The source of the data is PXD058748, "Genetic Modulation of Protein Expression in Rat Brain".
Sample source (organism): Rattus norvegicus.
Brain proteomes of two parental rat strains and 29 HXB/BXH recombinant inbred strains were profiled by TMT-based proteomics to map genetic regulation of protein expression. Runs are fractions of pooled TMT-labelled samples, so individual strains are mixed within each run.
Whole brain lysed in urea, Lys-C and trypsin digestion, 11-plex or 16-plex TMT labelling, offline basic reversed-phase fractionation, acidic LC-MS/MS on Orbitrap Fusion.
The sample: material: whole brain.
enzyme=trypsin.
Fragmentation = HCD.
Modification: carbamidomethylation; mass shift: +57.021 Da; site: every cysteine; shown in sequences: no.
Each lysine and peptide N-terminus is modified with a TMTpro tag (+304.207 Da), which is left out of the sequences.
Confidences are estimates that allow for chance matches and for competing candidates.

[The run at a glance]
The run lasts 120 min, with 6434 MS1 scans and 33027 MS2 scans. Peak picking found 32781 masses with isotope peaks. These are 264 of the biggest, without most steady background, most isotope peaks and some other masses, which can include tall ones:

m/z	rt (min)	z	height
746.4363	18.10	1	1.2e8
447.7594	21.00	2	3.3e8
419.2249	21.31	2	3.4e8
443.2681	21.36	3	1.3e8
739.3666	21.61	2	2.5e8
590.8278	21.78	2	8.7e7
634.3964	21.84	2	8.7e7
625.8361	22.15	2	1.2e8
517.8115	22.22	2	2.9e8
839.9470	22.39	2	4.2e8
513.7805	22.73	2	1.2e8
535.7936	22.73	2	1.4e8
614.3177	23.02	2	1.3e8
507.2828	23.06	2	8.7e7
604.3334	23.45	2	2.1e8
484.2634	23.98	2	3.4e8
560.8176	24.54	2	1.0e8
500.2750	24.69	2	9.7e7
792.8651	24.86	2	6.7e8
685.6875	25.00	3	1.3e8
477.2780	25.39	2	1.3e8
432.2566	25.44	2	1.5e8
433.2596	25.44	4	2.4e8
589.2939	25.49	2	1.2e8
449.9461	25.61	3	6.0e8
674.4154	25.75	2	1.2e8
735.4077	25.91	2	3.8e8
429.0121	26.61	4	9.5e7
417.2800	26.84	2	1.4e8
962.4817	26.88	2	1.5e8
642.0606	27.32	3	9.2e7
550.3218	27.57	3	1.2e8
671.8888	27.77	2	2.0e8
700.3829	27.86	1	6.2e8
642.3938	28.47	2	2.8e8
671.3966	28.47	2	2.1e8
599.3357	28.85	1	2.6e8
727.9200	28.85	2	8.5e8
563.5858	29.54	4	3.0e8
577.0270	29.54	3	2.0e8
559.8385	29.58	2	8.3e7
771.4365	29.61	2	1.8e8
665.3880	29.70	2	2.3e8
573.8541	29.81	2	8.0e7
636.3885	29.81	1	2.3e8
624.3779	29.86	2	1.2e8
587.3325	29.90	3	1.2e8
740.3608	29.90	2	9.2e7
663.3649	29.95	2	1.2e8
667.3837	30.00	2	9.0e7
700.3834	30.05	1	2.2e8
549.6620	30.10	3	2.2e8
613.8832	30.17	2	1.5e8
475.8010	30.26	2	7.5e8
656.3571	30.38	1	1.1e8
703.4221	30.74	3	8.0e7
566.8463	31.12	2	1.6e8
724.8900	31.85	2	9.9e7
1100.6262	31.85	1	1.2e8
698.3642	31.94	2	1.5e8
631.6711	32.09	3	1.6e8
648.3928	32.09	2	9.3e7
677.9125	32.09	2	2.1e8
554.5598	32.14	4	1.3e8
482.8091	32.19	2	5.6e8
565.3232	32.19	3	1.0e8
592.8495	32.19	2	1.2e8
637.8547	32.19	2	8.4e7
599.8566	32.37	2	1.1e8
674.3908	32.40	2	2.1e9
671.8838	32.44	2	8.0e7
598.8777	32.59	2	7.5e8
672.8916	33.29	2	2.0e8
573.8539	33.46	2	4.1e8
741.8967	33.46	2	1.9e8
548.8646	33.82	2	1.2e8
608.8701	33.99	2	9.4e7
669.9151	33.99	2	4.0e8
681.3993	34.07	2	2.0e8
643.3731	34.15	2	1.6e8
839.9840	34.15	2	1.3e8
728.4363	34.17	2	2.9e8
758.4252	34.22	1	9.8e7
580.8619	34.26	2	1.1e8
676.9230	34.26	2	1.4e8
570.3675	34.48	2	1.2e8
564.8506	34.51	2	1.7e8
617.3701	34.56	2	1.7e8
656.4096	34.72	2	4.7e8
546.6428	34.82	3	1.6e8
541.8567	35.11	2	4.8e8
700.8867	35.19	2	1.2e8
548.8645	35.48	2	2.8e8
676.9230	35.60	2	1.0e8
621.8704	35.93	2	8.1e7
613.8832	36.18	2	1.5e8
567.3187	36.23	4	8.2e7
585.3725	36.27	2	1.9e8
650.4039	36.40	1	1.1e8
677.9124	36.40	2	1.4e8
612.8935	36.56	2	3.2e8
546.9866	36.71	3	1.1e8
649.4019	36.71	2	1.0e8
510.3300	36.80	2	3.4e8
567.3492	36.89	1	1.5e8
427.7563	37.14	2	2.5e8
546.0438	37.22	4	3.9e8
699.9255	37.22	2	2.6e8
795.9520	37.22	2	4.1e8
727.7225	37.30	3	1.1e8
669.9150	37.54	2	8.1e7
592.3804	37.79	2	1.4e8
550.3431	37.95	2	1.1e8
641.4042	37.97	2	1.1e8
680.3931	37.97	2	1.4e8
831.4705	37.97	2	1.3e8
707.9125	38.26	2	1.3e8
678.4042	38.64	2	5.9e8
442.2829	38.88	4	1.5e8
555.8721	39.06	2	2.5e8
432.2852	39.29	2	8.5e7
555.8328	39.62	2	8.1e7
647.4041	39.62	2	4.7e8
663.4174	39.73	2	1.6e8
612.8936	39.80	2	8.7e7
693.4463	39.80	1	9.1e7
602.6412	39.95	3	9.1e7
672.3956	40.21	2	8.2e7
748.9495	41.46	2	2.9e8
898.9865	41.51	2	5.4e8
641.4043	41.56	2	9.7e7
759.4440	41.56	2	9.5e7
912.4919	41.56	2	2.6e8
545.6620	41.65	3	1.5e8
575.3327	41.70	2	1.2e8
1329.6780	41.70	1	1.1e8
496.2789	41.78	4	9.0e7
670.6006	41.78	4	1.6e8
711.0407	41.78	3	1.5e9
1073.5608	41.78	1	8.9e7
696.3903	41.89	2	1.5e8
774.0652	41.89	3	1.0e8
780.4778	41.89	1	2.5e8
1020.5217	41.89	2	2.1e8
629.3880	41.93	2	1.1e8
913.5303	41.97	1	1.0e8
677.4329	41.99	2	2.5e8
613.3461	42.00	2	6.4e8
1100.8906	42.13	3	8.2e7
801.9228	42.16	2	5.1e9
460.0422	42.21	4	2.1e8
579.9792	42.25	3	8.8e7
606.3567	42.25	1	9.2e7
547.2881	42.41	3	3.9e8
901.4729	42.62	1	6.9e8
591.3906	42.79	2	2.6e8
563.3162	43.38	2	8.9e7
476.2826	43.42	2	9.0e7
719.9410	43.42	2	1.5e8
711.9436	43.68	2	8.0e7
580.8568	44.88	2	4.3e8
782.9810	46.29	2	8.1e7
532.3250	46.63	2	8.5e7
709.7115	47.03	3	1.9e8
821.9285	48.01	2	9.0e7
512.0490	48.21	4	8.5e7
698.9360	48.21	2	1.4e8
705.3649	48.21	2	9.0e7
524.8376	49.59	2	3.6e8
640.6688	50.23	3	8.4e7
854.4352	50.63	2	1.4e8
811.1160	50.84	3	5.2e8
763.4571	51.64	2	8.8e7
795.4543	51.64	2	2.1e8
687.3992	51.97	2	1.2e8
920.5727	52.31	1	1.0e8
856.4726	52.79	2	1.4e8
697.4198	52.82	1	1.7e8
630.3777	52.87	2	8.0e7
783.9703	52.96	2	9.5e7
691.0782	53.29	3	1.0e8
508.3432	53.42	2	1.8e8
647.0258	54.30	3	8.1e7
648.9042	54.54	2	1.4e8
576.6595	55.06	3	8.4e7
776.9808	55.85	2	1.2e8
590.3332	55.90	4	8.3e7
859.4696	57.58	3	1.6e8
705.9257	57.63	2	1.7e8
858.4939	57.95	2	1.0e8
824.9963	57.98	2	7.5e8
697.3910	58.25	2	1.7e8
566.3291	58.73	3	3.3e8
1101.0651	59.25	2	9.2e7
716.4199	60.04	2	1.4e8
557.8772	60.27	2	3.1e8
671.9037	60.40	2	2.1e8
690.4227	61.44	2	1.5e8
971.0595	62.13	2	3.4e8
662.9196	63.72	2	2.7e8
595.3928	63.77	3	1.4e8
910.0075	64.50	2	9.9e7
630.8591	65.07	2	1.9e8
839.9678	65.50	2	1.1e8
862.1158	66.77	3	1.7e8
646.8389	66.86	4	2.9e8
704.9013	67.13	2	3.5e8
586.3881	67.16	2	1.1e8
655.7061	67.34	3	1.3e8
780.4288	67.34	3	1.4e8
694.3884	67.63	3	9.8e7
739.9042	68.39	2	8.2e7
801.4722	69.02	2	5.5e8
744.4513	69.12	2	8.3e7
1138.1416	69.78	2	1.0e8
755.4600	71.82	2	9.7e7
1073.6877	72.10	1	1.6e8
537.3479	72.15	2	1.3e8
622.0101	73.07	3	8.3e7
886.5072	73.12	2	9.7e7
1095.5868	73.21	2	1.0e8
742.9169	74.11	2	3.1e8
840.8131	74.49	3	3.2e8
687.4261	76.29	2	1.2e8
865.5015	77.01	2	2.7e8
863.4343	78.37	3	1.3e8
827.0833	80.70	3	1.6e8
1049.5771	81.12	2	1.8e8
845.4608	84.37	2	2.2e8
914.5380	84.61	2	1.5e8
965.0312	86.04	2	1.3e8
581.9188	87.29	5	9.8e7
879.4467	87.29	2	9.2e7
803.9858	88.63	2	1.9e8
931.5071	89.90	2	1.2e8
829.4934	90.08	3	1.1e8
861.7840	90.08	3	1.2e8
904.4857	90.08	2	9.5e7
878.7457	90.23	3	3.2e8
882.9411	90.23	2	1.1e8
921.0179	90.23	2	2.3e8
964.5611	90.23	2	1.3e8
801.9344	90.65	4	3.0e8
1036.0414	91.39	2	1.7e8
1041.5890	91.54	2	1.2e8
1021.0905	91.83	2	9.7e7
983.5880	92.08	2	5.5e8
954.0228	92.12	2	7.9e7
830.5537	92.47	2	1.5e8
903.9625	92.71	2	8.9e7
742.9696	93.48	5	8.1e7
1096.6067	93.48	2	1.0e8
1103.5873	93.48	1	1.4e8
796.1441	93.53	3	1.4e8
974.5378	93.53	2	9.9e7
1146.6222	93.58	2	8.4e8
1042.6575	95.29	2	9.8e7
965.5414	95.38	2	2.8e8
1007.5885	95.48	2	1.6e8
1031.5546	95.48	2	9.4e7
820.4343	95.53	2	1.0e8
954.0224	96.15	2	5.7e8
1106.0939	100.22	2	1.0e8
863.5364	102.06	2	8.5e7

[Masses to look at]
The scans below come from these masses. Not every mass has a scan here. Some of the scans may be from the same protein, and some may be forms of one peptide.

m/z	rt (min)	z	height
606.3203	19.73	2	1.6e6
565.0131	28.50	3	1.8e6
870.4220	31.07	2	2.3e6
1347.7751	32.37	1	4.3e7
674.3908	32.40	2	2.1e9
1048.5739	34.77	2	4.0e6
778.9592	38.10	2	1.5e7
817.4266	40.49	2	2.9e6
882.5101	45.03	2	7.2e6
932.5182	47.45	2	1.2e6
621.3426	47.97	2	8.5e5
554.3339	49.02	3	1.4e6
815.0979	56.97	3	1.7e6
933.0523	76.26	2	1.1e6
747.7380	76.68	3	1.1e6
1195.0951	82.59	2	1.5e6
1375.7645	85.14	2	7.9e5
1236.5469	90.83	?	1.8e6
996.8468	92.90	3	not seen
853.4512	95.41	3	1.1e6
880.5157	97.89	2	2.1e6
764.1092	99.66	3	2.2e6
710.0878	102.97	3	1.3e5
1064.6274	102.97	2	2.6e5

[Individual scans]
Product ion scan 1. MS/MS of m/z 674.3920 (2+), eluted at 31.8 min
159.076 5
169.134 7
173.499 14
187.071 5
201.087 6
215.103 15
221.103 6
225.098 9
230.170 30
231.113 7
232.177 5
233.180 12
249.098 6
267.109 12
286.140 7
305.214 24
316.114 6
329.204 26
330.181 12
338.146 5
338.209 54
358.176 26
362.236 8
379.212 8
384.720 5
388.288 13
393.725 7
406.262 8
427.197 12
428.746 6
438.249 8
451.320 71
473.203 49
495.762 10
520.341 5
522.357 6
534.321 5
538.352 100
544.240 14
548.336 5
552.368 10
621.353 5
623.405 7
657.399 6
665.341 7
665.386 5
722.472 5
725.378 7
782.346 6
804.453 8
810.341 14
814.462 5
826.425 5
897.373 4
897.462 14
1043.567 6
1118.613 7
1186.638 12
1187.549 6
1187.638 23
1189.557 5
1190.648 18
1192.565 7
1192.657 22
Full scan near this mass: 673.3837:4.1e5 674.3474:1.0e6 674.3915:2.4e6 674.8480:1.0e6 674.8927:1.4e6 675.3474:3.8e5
Assigned peaks: 451.320 -> y1; 522.357 -> y2; 623.405 -> y3; 362.236 -> b1; 725.378 -> b4; 826.425 -> b5; 897.462 -> b6; 665.386 -> precursor-H2O++; 305.214 -> whole tag
Shortlist:
1. GSFETAK (prob. 0.90)

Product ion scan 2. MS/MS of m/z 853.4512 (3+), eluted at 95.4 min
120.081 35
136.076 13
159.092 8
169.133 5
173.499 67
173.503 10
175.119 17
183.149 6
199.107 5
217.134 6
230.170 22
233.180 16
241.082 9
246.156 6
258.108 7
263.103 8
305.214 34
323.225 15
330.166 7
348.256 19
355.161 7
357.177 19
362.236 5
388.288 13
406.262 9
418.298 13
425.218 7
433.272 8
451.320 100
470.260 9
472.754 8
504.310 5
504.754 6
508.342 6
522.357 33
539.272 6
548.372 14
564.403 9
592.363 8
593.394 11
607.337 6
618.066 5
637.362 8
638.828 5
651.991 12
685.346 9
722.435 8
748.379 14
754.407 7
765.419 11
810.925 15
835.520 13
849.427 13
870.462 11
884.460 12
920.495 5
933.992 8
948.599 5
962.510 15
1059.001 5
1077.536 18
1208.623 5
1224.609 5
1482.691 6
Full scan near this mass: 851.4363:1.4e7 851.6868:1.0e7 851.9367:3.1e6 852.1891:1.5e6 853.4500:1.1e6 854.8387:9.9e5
Assigned peaks: 451.320 -> y1; 522.357 -> y2; 593.394 -> y3; 722.435 -> y4; 835.520 -> y5; 948.599 -> y6; 433.272 -> b1; 504.310 -> b2; 748.379 -> b4; 849.427 -> b5; 962.510 -> b6; 1077.536 -> b7; 1224.609 -> b8; 1482.691 -> b10; 330.166 -> internal-TLD; 120.081 -> imm. F; 305.214 -> whole tag
Shortlist:
1. QADETLDFEEQILEAAK (prob. 0.99)

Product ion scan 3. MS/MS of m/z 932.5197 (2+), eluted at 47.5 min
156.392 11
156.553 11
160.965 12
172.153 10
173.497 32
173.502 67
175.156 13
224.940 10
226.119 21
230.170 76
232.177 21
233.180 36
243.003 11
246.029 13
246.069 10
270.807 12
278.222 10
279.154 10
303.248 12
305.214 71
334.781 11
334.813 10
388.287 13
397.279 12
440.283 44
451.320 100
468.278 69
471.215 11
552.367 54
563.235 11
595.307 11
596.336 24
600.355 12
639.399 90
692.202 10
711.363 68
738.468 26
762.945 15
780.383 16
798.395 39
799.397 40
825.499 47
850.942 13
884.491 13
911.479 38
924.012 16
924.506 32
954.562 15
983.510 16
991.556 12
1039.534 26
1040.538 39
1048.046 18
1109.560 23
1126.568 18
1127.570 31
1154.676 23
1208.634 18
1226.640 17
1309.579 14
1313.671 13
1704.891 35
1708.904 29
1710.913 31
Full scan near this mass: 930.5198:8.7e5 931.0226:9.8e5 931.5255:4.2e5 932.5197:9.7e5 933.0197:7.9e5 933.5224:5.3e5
Assigned peaks: 451.320 -> y1; 552.367 -> y2; 639.399 -> y3; 738.468 -> y4; 825.499 -> y5; 468.278 -> b1; 596.336 -> b2; 711.363 -> b3; 798.395 -> b4; 911.479 -> b5; 1039.534 -> b6; 1126.568 -> b7; 780.383 -> b4-H2O; 440.283 -> a1; 924.012 -> precursor-NH3++; 305.214 -> whole tag; 799.397 -> b4 M+1; 924.506 -> precursor-NH3++ M+1
Shortlist:
1. YQDSLQSVSTK (prob. 0.99)

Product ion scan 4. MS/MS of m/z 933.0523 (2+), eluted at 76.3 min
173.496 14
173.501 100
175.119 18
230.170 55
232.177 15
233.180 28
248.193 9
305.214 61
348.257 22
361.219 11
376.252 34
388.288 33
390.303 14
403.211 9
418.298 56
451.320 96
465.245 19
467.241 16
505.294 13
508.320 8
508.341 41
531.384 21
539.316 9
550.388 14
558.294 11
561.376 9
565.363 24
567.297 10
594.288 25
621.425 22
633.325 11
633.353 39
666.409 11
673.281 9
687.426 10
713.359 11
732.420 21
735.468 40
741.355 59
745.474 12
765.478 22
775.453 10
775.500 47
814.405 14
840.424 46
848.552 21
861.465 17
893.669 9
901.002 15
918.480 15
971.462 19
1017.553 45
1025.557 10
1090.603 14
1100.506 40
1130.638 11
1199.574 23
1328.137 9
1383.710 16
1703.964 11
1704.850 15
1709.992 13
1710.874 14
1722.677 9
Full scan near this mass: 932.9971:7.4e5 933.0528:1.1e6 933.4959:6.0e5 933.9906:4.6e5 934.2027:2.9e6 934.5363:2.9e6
Assigned peaks: 451.320 -> y1; 508.341 -> y2; 621.425 -> y3; 735.468 -> y4; 848.552 -> y5; 376.252 -> b1; 505.294 -> b2; 633.353 -> b3; 732.420 -> b4; 861.465 -> b5; 918.480 -> b6; 1017.553 -> b7; 1130.638 -> b8; 348.257 -> a1; 305.214 -> whole tag
Shortlist:
1. AEQVEGVINLGK (prob. 0.99)
Probable co-eluting peptide: CEFVMEVTNK/2 at m/z 932.99, with 565.363 -> y2; 594.288 -> b2; 666.409 -> y3; 741.355 -> b3; 765.478 -> y4; 840.424 -> b4; 971.462 -> b5; 1025.557 -> y6; 1100.506 -> b6; 1199.574 -> b7

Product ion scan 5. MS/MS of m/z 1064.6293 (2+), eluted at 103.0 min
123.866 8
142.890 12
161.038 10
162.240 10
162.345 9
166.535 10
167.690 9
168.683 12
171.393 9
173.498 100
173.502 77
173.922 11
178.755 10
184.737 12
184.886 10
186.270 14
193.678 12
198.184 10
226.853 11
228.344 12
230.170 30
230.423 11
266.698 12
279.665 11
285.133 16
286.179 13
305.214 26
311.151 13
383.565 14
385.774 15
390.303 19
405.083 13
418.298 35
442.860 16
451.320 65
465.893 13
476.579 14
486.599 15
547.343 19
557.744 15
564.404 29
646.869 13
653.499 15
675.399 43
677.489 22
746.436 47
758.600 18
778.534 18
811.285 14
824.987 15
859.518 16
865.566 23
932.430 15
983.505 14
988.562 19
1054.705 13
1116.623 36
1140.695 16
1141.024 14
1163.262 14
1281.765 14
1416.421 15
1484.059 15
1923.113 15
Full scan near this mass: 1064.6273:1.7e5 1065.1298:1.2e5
Assigned peaks: 451.320 -> y1; 564.404 -> y2; 677.489 -> y3; 778.534 -> y4; 865.566 -> y5; 1140.695 -> y7; 418.298 -> b1; 547.343 -> b2; 675.399 -> b3; 746.436 -> b4; 859.518 -> b5; 988.562 -> b6; 1116.623 -> b7; 390.303 -> a1; 305.214 -> whole tag
Shortlist:
1. LEQALEQFSTLLK (prob. 0.99)

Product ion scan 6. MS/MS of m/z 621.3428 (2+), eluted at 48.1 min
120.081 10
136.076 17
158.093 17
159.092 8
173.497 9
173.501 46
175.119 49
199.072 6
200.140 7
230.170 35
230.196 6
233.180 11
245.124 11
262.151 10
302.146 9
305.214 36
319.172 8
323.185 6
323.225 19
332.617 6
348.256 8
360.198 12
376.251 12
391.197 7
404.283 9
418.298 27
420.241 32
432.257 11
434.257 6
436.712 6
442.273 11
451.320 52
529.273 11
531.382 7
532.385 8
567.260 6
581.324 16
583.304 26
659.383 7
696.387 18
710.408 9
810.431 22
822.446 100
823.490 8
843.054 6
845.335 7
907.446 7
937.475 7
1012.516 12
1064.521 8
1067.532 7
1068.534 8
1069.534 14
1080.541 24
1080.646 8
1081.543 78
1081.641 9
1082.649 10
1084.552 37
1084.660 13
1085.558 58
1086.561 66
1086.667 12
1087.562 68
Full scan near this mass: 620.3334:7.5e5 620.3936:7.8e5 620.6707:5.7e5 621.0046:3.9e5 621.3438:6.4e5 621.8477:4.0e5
Assigned peaks: 175.119 -> y1; 262.151 -> y2; 319.172 -> y3; 432.257 -> y4; 659.383 -> y6; 822.446 -> y7; 420.241 -> b1; 583.304 -> b2; 696.387 -> b3; 810.431 -> b4; 158.093 -> y1-NH3; 245.124 -> y2-NH3; 302.146 -> y3-NH3; 529.273 -> y5-NH3; 391.197 -> internal-YLN; 136.076 -> imm. Y; 305.214 -> whole tag
Shortlist:
1. DYLNLGSR (prob. 0.98)

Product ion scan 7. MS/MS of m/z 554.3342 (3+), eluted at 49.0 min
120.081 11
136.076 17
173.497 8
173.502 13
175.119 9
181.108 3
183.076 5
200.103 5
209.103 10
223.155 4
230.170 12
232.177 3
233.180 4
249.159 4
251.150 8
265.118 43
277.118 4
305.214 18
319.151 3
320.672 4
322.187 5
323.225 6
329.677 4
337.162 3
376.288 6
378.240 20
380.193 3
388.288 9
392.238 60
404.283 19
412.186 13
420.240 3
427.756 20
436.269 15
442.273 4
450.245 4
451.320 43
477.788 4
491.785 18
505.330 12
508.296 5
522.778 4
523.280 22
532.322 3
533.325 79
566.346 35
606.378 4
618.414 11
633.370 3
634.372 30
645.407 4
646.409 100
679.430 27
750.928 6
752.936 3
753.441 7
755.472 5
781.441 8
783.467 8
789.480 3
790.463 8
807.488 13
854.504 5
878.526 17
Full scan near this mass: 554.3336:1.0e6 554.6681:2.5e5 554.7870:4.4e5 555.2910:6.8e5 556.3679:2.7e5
Assigned peaks: 451.320 -> y1; 566.346 -> y2; 679.430 -> y3; 807.488 -> y4; 878.526 -> y5; 508.296 -> y6++; 404.283 -> b1; 533.325 -> b2; 646.409 -> b3; 783.467 -> b4; 392.238 -> b4++; 854.504 -> b5; 427.756 -> b5++; 491.785 -> b6++; 789.480 -> y4-H2O; 790.463 -> y4-NH3; 376.288 -> a1; 505.330 -> a2; 618.414 -> a3; 755.472 -> a4; 181.108 -> internal-HA-CO; 200.103 -> internal-AQ; 209.103 -> internal-HA; 223.155 -> internal-LH-CO; 251.150 -> internal-LH; 322.187 -> internal-LHA; 337.162 -> internal-HAQ; 380.193 -> internal-ELH; 450.245 -> internal-LHAQ; 305.214 -> whole tag
Shortlist:
1. VELHAQLDK (prob. 0.99)

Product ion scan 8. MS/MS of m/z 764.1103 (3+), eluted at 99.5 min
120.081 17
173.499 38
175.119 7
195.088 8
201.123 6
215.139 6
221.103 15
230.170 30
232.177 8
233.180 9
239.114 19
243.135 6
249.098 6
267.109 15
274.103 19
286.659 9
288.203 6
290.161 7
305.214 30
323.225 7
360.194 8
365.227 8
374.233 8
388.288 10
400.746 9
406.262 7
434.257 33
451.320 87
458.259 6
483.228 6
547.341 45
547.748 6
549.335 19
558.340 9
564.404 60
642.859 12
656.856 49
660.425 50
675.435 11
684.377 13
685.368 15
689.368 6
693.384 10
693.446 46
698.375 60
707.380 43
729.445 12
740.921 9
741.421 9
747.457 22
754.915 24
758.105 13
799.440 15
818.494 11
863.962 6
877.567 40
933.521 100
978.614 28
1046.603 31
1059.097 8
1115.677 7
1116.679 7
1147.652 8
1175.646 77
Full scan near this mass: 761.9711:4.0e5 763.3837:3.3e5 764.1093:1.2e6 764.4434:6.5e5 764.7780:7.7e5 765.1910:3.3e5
Assigned peaks: 451.320 -> y1; 564.404 -> y2; 693.446 -> y3; 877.567 -> y5; 978.614 -> y6; 1115.677 -> y7; 558.340 -> y7++; 434.257 -> b1; 547.341 -> b2; 660.425 -> b3; 747.457 -> b4; 818.494 -> b5; 933.521 -> b6; 1046.603 -> b7; 1175.646 -> b8; 656.856 -> b9++; 707.380 -> b10++; 799.440 -> b12++; 863.962 -> b13++; 675.435 -> y3-H2O; 374.233 -> y4-NH3++; 549.335 -> y7-H2O++; 729.445 -> b4-H2O; 698.375 -> b10-H2O++; 754.915 -> b11-H2O++; 406.262 -> a1; 1147.652 -> a8; 758.105 -> precursor-H2O+++; 201.123 -> internal-IS; 215.139 -> internal-TL; 221.103 -> internal-HT-H2O; 239.114 -> internal-HT; 243.135 -> internal-LE; 249.098 -> internal-EH-H2O; 267.109 -> internal-EH; 274.103 -> internal-SAD; 305.214 -> whole tag; 1116.679 -> y7 M+1
Shortlist:
1. ELISADLEHTLAELK (prob. 0.99)

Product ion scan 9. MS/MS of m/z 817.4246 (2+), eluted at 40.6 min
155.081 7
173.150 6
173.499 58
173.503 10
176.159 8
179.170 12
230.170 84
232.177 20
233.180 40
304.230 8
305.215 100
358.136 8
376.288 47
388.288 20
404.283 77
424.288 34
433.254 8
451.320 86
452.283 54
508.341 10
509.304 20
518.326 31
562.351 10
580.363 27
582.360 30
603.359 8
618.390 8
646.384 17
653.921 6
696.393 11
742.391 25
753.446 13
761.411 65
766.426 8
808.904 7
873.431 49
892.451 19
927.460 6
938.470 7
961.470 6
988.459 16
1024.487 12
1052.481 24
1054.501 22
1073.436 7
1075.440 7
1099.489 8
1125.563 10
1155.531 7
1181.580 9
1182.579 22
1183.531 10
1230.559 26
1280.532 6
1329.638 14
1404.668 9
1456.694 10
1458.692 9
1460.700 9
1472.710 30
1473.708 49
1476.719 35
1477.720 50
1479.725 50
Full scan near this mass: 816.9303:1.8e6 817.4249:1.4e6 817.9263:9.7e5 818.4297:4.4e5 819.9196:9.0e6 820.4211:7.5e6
Assigned peaks: 451.320 -> y1; 582.360 -> y2; 742.391 -> y3; 873.431 -> y4; 988.459 -> y5; 1230.559 -> y7; 404.283 -> b1; 518.326 -> b2; 646.384 -> b3; 761.411 -> b4; 892.451 -> b5; 1052.481 -> b6; 1183.531 -> b7; 1099.489 -> y6-NH3; 376.288 -> a1; 618.390 -> a3; 1024.487 -> a6; 1155.531 -> a7; 808.904 -> precursor-NH3++; 358.136 -> internal-NQD; 305.215 -> whole tag
Shortlist:
1. VNQDMCMK (prob. 0.99)

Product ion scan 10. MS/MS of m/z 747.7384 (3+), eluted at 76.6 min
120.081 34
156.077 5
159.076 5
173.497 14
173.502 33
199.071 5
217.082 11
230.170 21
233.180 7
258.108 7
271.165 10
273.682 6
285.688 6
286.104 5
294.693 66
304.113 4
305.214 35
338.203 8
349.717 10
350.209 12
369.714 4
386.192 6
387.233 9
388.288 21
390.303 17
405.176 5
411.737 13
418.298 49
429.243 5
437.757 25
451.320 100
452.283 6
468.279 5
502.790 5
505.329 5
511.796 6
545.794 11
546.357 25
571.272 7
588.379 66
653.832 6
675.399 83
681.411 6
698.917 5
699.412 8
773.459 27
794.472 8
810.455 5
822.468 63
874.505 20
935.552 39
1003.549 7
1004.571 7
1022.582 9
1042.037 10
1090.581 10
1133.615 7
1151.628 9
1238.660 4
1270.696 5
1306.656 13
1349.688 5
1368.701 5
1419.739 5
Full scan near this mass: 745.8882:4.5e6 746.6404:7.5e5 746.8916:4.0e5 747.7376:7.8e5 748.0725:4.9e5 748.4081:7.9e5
Assigned peaks: 451.320 -> y1; 588.379 -> y2; 294.693 -> y2++; 773.459 -> y4; 387.233 -> y4++; 874.505 -> y5; 437.757 -> y5++; 1003.549 -> y6; 1090.581 -> y7; 545.794 -> y7++; 1306.656 -> y9; 653.832 -> y9++; 1419.739 -> y10; 418.298 -> b1; 546.357 -> b2; 675.399 -> b3; 822.468 -> b4; 935.552 -> b5; 1022.582 -> b6; 1151.628 -> b7; 1238.660 -> b8; 699.412 -> y3-NH3; 350.209 -> y3-NH3++; 429.243 -> y5-NH3++; 1004.571 -> b6-H2O; 1133.615 -> b7-H2O; 1349.688 -> b9-H2O; 390.303 -> a1; 794.472 -> a4; 159.076 -> internal-TG; 199.071 -> internal-SE-H2O; 217.082 -> internal-SE; 258.108 -> internal-QE; 286.104 -> internal-SES-H2O; 304.113 -> internal-SES; 405.176 -> internal-QEF; 120.081 -> imm. F; 305.214 -> whole tag
Shortlist:
1. IQEFLSESETGQHK (prob. 0.99)

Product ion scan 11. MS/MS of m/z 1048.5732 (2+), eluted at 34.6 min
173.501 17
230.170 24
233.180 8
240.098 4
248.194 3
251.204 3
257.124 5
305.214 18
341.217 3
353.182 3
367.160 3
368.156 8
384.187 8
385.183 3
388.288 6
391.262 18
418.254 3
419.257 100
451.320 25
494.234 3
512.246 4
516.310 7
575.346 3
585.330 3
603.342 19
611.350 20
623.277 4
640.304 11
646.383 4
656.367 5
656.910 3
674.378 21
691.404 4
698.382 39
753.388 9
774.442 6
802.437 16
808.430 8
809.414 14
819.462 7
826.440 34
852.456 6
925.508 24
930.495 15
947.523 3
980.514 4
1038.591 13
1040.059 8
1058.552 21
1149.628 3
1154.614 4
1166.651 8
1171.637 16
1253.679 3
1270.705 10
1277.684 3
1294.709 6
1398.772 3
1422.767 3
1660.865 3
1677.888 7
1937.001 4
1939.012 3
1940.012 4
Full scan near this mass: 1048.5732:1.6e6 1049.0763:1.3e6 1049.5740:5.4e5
Assigned peaks: 451.320 -> y1; 611.350 -> y2; 698.382 -> y3; 826.440 -> y4; 925.508 -> y5; 1038.591 -> y6; 1166.651 -> y7; 1294.709 -> y8; 1422.767 -> y9; 1677.888 -> y12; 419.257 -> b1; 516.310 -> b2; 603.342 -> b3; 674.378 -> b4; 802.437 -> b5; 930.495 -> b6; 1058.552 -> b7; 1171.637 -> b8; 1270.705 -> b9; 1398.772 -> b10; 808.430 -> y4-H2O; 809.414 -> y4-NH3; 1149.628 -> y7-NH3; 1277.684 -> y8-NH3; 1660.865 -> y12-NH3; 585.330 -> b3-H2O; 656.367 -> b4-H2O; 1154.614 -> b8-NH3; 1253.679 -> b9-NH3; 391.262 -> a1; 575.346 -> a3; 646.383 -> a4; 774.442 -> a5; 1040.059 -> precursor-NH3++; 257.124 -> internal-QQ; 341.217 -> internal-QLV; 384.187 -> internal-PSAQ; 385.183 -> internal-QQQ; 512.246 -> internal-PSAQQ; 640.304 -> internal-PSAQQQ; 305.214 -> whole tag
Shortlist:
1. NPSAQQQLVQSCK (prob. 0.99)

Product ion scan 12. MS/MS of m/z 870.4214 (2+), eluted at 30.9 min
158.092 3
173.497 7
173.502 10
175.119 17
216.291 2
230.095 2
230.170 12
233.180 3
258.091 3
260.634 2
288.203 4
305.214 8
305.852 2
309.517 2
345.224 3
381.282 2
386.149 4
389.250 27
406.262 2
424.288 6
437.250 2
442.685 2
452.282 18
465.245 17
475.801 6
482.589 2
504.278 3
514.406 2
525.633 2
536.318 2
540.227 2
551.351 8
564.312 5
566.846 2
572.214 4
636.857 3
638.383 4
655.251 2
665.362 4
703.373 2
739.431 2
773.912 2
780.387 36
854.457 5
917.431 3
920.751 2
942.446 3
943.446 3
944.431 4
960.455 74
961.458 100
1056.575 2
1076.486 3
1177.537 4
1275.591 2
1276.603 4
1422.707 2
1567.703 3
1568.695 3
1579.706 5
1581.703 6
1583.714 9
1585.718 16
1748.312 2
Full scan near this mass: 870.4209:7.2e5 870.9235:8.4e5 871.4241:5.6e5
Assigned peaks: 175.119 -> y1; 288.203 -> y2; 389.250 -> y3; 504.278 -> y4; 703.373 -> y6; 960.455 -> y8; 1275.591 -> y11; 465.245 -> b1; 564.312 -> b2; 665.362 -> b3; 780.387 -> b4; 158.092 -> y1-NH3; 942.446 -> y8-H2O; 437.250 -> a1; 536.318 -> a2; 230.095 -> internal-PC-CO; 258.091 -> internal-PC; 386.149 -> internal-PCQ; 572.214 -> internal-PCQAD; 305.214 -> whole tag; 943.446 -> y8-H2O M+1
Shortlist:
1. CVTDPCQADTIR (prob. 0.99)

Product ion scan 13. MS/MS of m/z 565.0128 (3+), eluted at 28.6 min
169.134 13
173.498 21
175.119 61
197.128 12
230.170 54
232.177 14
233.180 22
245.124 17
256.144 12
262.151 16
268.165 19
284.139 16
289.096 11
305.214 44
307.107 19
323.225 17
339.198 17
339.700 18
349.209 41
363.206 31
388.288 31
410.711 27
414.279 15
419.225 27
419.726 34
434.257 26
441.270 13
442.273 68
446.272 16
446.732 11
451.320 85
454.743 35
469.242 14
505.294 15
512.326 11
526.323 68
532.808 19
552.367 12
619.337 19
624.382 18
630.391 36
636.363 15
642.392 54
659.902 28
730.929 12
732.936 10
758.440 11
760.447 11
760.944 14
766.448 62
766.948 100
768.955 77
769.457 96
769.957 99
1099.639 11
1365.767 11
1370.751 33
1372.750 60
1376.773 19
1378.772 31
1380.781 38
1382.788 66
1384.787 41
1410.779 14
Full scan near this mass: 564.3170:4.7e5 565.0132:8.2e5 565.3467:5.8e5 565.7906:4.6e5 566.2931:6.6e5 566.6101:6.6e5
Assigned peaks: 175.119 -> y1; 262.151 -> y2; 446.272 -> y4; 642.392 -> y6; 630.391 -> y10++; 434.257 -> b1; 619.337 -> b4; 526.323 -> b5++; 624.382 -> b7++; 659.902 -> b8++; 245.124 -> y2-NH3; 305.214 -> whole tag
Shortlist:
1. EGAGKPVAISR (prob. 0.98)

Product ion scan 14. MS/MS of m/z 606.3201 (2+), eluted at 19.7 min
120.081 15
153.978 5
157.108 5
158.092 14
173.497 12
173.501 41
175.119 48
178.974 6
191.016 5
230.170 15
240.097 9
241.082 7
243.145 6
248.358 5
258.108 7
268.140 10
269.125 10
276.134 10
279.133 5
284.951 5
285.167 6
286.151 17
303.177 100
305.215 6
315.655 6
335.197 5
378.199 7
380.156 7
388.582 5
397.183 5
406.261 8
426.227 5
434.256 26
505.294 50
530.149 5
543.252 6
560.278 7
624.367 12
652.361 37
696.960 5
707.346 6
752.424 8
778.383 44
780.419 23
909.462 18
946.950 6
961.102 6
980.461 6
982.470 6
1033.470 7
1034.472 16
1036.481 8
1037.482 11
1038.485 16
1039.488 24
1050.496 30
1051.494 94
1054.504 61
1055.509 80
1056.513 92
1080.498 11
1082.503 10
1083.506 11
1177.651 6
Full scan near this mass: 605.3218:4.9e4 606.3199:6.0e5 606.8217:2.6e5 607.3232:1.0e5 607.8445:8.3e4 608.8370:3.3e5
Assigned peaks: 175.119 -> y1; 303.177 -> y2; 560.278 -> y4; 707.346 -> y5; 778.383 -> y6; 434.256 -> b1; 505.294 -> b2; 652.361 -> b3; 780.419 -> b4; 909.462 -> b5; 157.108 -> y1-H2O; 158.092 -> y1-NH3; 285.167 -> y2-H2O; 286.151 -> y2-NH3; 543.252 -> y4-NH3; 406.261 -> a1; 624.367 -> a3; 752.424 -> a4; 120.081 -> imm. F; 305.215 -> whole tag
Shortlist:
1. EAFQEQR (prob. 0.99)

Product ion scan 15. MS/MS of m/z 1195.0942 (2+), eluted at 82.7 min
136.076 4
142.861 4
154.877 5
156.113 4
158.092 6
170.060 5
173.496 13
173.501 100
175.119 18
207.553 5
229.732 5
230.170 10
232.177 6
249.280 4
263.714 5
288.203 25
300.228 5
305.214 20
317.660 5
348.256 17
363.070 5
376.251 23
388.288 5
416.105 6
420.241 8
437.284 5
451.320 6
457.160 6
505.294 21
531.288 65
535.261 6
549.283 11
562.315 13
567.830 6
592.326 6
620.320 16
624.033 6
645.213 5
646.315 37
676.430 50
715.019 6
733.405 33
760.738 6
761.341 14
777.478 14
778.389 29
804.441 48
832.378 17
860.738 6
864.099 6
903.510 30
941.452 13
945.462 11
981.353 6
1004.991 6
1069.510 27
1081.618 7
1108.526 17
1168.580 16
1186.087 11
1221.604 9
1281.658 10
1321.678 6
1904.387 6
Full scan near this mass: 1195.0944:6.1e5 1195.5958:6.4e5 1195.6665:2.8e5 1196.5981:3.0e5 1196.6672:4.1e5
Assigned peaks: 175.119 -> y1; 288.203 -> y2; 531.288 -> y4; 646.315 -> y5; 761.341 -> y6; 832.378 -> y7; 945.462 -> y8; 1108.526 -> y9; 1221.604 -> y10; 376.251 -> b1; 505.294 -> b2; 562.315 -> b3; 778.389 -> b5; 941.452 -> b6; 1069.510 -> b7; 1168.580 -> b8; 1281.658 -> b9; 158.092 -> y1-NH3; 348.256 -> a1; 1186.087 -> precursor-H2O++; 136.076 -> imm. Y; 305.214 -> whole tag
Shortlist:
1. AEGSEYQVLYIADDNEIR (prob. 0.99)

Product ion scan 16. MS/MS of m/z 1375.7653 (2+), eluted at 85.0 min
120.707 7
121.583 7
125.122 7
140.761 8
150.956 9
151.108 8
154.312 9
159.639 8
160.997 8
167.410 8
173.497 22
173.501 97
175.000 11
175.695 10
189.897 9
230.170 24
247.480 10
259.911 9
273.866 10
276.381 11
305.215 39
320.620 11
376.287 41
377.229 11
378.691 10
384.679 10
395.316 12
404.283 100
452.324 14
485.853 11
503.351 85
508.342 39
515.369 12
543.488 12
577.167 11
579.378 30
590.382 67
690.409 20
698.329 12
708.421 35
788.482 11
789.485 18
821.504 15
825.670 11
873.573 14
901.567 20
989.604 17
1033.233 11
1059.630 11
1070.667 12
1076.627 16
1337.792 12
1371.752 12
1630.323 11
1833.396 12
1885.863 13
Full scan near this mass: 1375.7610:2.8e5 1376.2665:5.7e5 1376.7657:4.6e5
Assigned peaks: 508.342 -> y2; 579.378 -> y3; 708.421 -> y4; 821.504 -> y5; 404.283 -> b1; 503.351 -> b2; 590.382 -> b3; 788.482 -> b5; 901.567 -> b6; 690.409 -> y4-H2O; 376.287 -> a1; 873.573 -> a6; 305.215 -> whole tag
Shortlist:
1. VVSPTISSPVCQEQLIEAGK (prob. 0.90)

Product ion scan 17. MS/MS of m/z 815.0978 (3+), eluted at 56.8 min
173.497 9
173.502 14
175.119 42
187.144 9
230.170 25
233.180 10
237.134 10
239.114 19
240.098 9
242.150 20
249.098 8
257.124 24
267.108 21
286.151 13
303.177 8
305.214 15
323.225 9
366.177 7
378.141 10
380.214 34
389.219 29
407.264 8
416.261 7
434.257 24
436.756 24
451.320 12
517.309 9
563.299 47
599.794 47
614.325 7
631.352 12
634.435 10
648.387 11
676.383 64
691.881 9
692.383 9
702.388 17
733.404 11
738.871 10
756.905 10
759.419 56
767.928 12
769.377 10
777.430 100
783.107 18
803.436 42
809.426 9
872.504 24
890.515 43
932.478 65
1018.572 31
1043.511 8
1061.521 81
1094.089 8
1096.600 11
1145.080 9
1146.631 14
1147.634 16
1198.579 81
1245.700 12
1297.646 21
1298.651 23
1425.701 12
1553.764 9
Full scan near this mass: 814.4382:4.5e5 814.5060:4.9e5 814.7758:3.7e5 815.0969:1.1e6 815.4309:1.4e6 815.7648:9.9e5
Assigned peaks: 175.119 -> y1; 303.177 -> y2; 416.261 -> y3; 517.309 -> y4; 631.352 -> y5; 702.388 -> y6; 803.436 -> y7; 932.478 -> y8; 1061.521 -> y9; 1198.579 -> y10; 599.794 -> y10++; 1297.646 -> y11; 1425.701 -> y12; 1553.764 -> y13; 434.257 -> b1; 563.299 -> b2; 676.383 -> b3; 777.430 -> b4; 890.515 -> b5; 1018.572 -> b6; 1146.631 -> b7; 1245.700 -> b8; 691.881 -> b9++; 286.151 -> y2-NH3; 614.325 -> y5-NH3; 1043.511 -> y9-H2O; 759.419 -> b4-H2O; 872.504 -> b5-H2O; 648.387 -> a3; 809.426 -> precursor-NH3+++; 237.134 -> internal-VH; 239.114 -> internal-HE-CO; 242.150 -> internal-IQ; 249.098 -> internal-HE-H2O; 257.124 -> internal-QQ; 267.108 -> internal-HE; 366.177 -> internal-VHE; 305.214 -> whole tag; 692.383 -> b9++ M+1; 1147.634 -> b7 M+1; 1298.651 -> y11 M+1
Shortlist:
1. EEITIQQVHEETANTIQR (prob. 0.99)

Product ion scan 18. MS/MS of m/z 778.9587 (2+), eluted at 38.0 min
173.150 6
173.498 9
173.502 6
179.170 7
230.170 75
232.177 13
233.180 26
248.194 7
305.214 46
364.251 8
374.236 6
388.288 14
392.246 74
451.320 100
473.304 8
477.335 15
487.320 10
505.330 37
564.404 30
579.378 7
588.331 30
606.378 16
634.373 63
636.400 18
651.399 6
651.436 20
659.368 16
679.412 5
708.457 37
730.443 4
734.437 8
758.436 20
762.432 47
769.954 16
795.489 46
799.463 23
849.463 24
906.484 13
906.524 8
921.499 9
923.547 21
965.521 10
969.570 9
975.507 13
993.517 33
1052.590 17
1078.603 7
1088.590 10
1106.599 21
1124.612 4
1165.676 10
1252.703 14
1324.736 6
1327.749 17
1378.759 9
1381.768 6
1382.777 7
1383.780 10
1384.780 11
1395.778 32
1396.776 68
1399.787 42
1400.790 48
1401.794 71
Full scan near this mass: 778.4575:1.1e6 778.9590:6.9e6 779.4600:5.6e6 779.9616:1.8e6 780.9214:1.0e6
Assigned peaks: 451.320 -> y1; 564.404 -> y2; 651.436 -> y3; 708.457 -> y4; 795.489 -> y5; 923.547 -> y6; 1052.590 -> y7; 1165.676 -> y8; 392.246 -> b1; 505.330 -> b2; 634.373 -> b3; 762.432 -> b4; 849.463 -> b5; 906.484 -> b6; 993.517 -> b7; 1106.599 -> b8; 906.524 -> y6-NH3; 487.320 -> b2-H2O; 975.507 -> b7-H2O; 1088.590 -> b8-H2O; 364.251 -> a1; 477.335 -> a2; 606.378 -> a3; 734.437 -> a4; 965.521 -> a7; 1078.603 -> a8; 769.954 -> precursor-H2O++; 305.214 -> whole tag
Shortlist:
1. SLEQSGSLK (prob. 0.99)

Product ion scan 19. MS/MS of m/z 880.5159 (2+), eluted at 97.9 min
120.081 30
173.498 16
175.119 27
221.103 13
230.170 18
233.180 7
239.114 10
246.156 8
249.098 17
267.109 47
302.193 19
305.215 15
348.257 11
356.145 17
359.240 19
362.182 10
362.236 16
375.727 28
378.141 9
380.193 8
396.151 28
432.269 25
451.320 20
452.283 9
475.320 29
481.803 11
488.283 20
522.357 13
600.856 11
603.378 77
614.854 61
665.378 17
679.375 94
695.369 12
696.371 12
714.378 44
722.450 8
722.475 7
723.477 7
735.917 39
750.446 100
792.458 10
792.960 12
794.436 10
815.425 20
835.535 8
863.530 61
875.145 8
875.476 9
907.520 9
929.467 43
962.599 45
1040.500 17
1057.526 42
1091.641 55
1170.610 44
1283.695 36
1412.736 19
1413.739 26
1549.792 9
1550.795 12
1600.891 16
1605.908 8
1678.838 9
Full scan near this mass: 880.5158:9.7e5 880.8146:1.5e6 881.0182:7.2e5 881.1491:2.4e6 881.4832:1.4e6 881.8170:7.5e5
Assigned peaks: 451.320 -> y1; 522.357 -> y2; 722.475 -> y4; 452.283 -> b1; 695.369 -> b3; 794.436 -> b4; 907.520 -> b5; 120.081 -> imm. F; 305.215 -> whole tag
Shortlist:
1. FQDVLMSLAK (prob. 0.90)
Probable co-eluting peptide: GIQFLVEHELLQNTPEEIAR/3 at m/z 880.81, with 175.119 -> y1; 246.156 -> y2; 359.240 -> y3; 475.320 -> b2; 488.283 -> y4; 603.378 -> b3; 714.378 -> y6; 750.446 -> b4; 815.425 -> y7; 863.530 -> b5; 929.467 -> y8; 962.599 -> b6; 1057.526 -> y9; 1091.641 -> b7; 1170.610 -> y10; 1283.695 -> y11; 1412.736 -> y12; 1549.792 -> y13; 1678.838 -> y14

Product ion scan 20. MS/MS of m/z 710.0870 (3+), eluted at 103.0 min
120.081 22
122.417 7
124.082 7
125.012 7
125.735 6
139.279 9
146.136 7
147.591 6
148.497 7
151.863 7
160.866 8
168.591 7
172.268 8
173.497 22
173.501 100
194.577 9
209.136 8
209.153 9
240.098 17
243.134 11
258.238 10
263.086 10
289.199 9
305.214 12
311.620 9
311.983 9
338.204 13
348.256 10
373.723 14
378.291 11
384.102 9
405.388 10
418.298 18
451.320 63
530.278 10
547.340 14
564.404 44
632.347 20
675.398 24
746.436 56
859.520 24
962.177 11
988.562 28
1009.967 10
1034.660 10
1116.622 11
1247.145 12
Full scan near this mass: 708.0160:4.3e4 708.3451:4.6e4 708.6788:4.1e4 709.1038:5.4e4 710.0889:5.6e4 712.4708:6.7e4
Same neutral mass as scan 5, in a different charge state and at about the same time. Shared peaks include that scan's b2, b3, b4, b5, b6, b7, y1 and y2.
Assigned peaks: 451.320 -> y1; 564.404 -> y2; 418.298 -> b1; 547.340 -> b2; 675.398 -> b3; 746.436 -> b4; 859.520 -> b5; 988.562 -> b6; 1116.622 -> b7; 120.081 -> imm. F; 305.214 -> whole tag
Shortlist:
1. LEQALEQFSTLLK (prob. 0.99)

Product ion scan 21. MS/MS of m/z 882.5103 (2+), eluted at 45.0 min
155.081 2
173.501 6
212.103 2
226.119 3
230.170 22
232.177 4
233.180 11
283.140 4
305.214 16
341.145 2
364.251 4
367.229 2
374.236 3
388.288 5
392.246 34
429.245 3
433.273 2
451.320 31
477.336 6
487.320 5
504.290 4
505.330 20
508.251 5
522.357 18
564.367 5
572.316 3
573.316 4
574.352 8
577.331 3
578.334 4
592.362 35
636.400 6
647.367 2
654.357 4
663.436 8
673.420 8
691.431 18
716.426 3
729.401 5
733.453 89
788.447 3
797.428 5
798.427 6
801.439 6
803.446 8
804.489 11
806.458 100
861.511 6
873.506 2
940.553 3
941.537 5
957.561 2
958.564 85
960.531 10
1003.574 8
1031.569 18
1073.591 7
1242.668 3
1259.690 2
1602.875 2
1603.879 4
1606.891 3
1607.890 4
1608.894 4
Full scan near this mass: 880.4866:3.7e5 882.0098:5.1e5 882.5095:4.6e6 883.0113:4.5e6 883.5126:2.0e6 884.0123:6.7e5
Assigned peaks: 451.320 -> y1; 522.357 -> y2; 636.400 -> y3; 733.453 -> y4; 804.489 -> y5; 861.511 -> y6; 958.564 -> y7; 1073.591 -> y8; 1259.690 -> y10; 392.246 -> b1; 505.330 -> b2; 592.362 -> b3; 691.431 -> b4; 806.458 -> b5; 960.531 -> b7; 1031.569 -> b8; 1242.668 -> b10; 716.426 -> y4-NH3; 941.537 -> y7-NH3; 487.320 -> b2-H2O; 574.352 -> b3-H2O; 673.420 -> b4-H2O; 788.447 -> b5-H2O; 364.251 -> a1; 477.336 -> a2; 564.367 -> a3; 663.436 -> a4; 1003.574 -> a8; 873.506 -> precursor-H2O++; 155.081 -> internal-PG; 212.103 -> internal-PN; 226.119 -> internal-PGA; 283.140 -> internal-APN; 341.145 -> internal-DPGA; 508.251 -> internal-PGAPNA; 305.214 -> whole tag
Shortlist:
1. SLSVDPGAPNAK (prob. 0.99)

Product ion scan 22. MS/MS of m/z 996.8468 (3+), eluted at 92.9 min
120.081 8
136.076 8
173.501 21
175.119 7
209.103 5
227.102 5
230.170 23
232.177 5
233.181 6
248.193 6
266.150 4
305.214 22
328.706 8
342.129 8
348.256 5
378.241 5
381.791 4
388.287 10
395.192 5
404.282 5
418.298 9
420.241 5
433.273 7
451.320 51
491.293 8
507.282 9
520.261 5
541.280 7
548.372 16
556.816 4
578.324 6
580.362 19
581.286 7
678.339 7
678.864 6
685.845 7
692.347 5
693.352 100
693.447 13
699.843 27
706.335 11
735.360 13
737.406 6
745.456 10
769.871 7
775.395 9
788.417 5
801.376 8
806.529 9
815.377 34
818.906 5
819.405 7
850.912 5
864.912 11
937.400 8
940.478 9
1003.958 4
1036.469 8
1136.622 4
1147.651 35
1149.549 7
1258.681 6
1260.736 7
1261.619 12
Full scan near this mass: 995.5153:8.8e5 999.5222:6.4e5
Assigned peaks: 451.320 -> y1; 580.362 -> y2; 693.447 -> y3; 806.529 -> y4; 1147.651 -> y7; 1260.736 -> y8; 491.293 -> b1; 578.324 -> b2; 693.352 -> b3; 1261.619 -> b8; 699.843 -> b9++; 735.360 -> b10++; 815.377 -> b11++; 864.912 -> b12++; 209.103 -> internal-HA; 227.102 -> internal-PE; 342.129 -> internal-PED; 706.335 -> internal-PPTCLH; 305.214 -> whole tag
Shortlist:
1. WSDPPTCLHACVIPEDILEK (prob. 0.90)

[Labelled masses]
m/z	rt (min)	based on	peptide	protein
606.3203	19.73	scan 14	EAFQEQR	Syne1
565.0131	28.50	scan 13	EGAGKPVAISR	Rabgap1l
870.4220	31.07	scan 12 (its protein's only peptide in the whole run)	CVTDPCQADTIR	Nell2 (rests on one peptide)
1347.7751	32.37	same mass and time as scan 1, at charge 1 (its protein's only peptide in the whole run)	GSFETAK	Ubxn7 (rests on one peptide)
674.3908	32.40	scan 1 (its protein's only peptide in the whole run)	GSFETAK	Ubxn7 (rests on one peptide)
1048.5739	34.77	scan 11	NPSAQQQLVQSCK	Tln2
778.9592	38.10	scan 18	SLEQSGSLK	Cryl1
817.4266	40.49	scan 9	VNQDMCMK	Cryl1
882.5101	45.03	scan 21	SLSVDPGAPNAK	Tln2
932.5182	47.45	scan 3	YQDSLQSVSTK	Syne1
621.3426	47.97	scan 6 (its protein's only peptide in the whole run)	DYLNLGSR	Shd (rests on one peptide)
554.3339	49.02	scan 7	VELHAQLDK	Syne1
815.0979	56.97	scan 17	EEITIQQVHEETANTIQR	Syne1
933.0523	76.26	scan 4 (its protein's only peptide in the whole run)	AEQVEGVINLGK	Spta1 (rests on one peptide)
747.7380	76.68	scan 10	IQEFLSESETGQHK	Syne1
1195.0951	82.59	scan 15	AEGSEYQVLYIADDNEIR	Lrp1
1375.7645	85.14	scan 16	VVSPTISSPVCQEQLIEAGK	Tln2
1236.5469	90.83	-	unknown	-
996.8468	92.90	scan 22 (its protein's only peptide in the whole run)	WSDPPTCLHACVIPEDILEK	Cfhr1 (rests on one peptide)
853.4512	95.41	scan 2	QADETLDFEEQILEAAK	Tln2
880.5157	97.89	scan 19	FQDVLMSLAK	Tln2
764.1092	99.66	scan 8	ELISADLEHTLAELK	Syne1
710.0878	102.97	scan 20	LEQALEQFSTLLK	Syne1
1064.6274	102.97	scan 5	LEQALEQFSTLLK	Syne1

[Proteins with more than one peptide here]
- Scans 2, 11, 16, 19 and 21: 5 peptides of Talin 2 (Tln2, D3ZA84). These scans cover residues 669-678, 727-746, 949-961, 1325-1336 and 2337-2353 of its 2559 residues.
- Scans 3, 5, 7, 8, 10, 14, 17 and 20: 7 peptides of Spectrin repeat containing nuclear envelope protein 1 (Syne1, A0ABK0LEP2). These scans cover residues 417-434, 1969-1975, 2953-2965, 3095-3108, 4584-4592, 4945-4959 and 5971-5981 of its 8820 residues.
- Scans 9 and 18: 2 peptides of Lambda-crystallin homolog (Cryl1, Q811X6). These scans cover residues 55-63 and 280-287 of its 319 residues.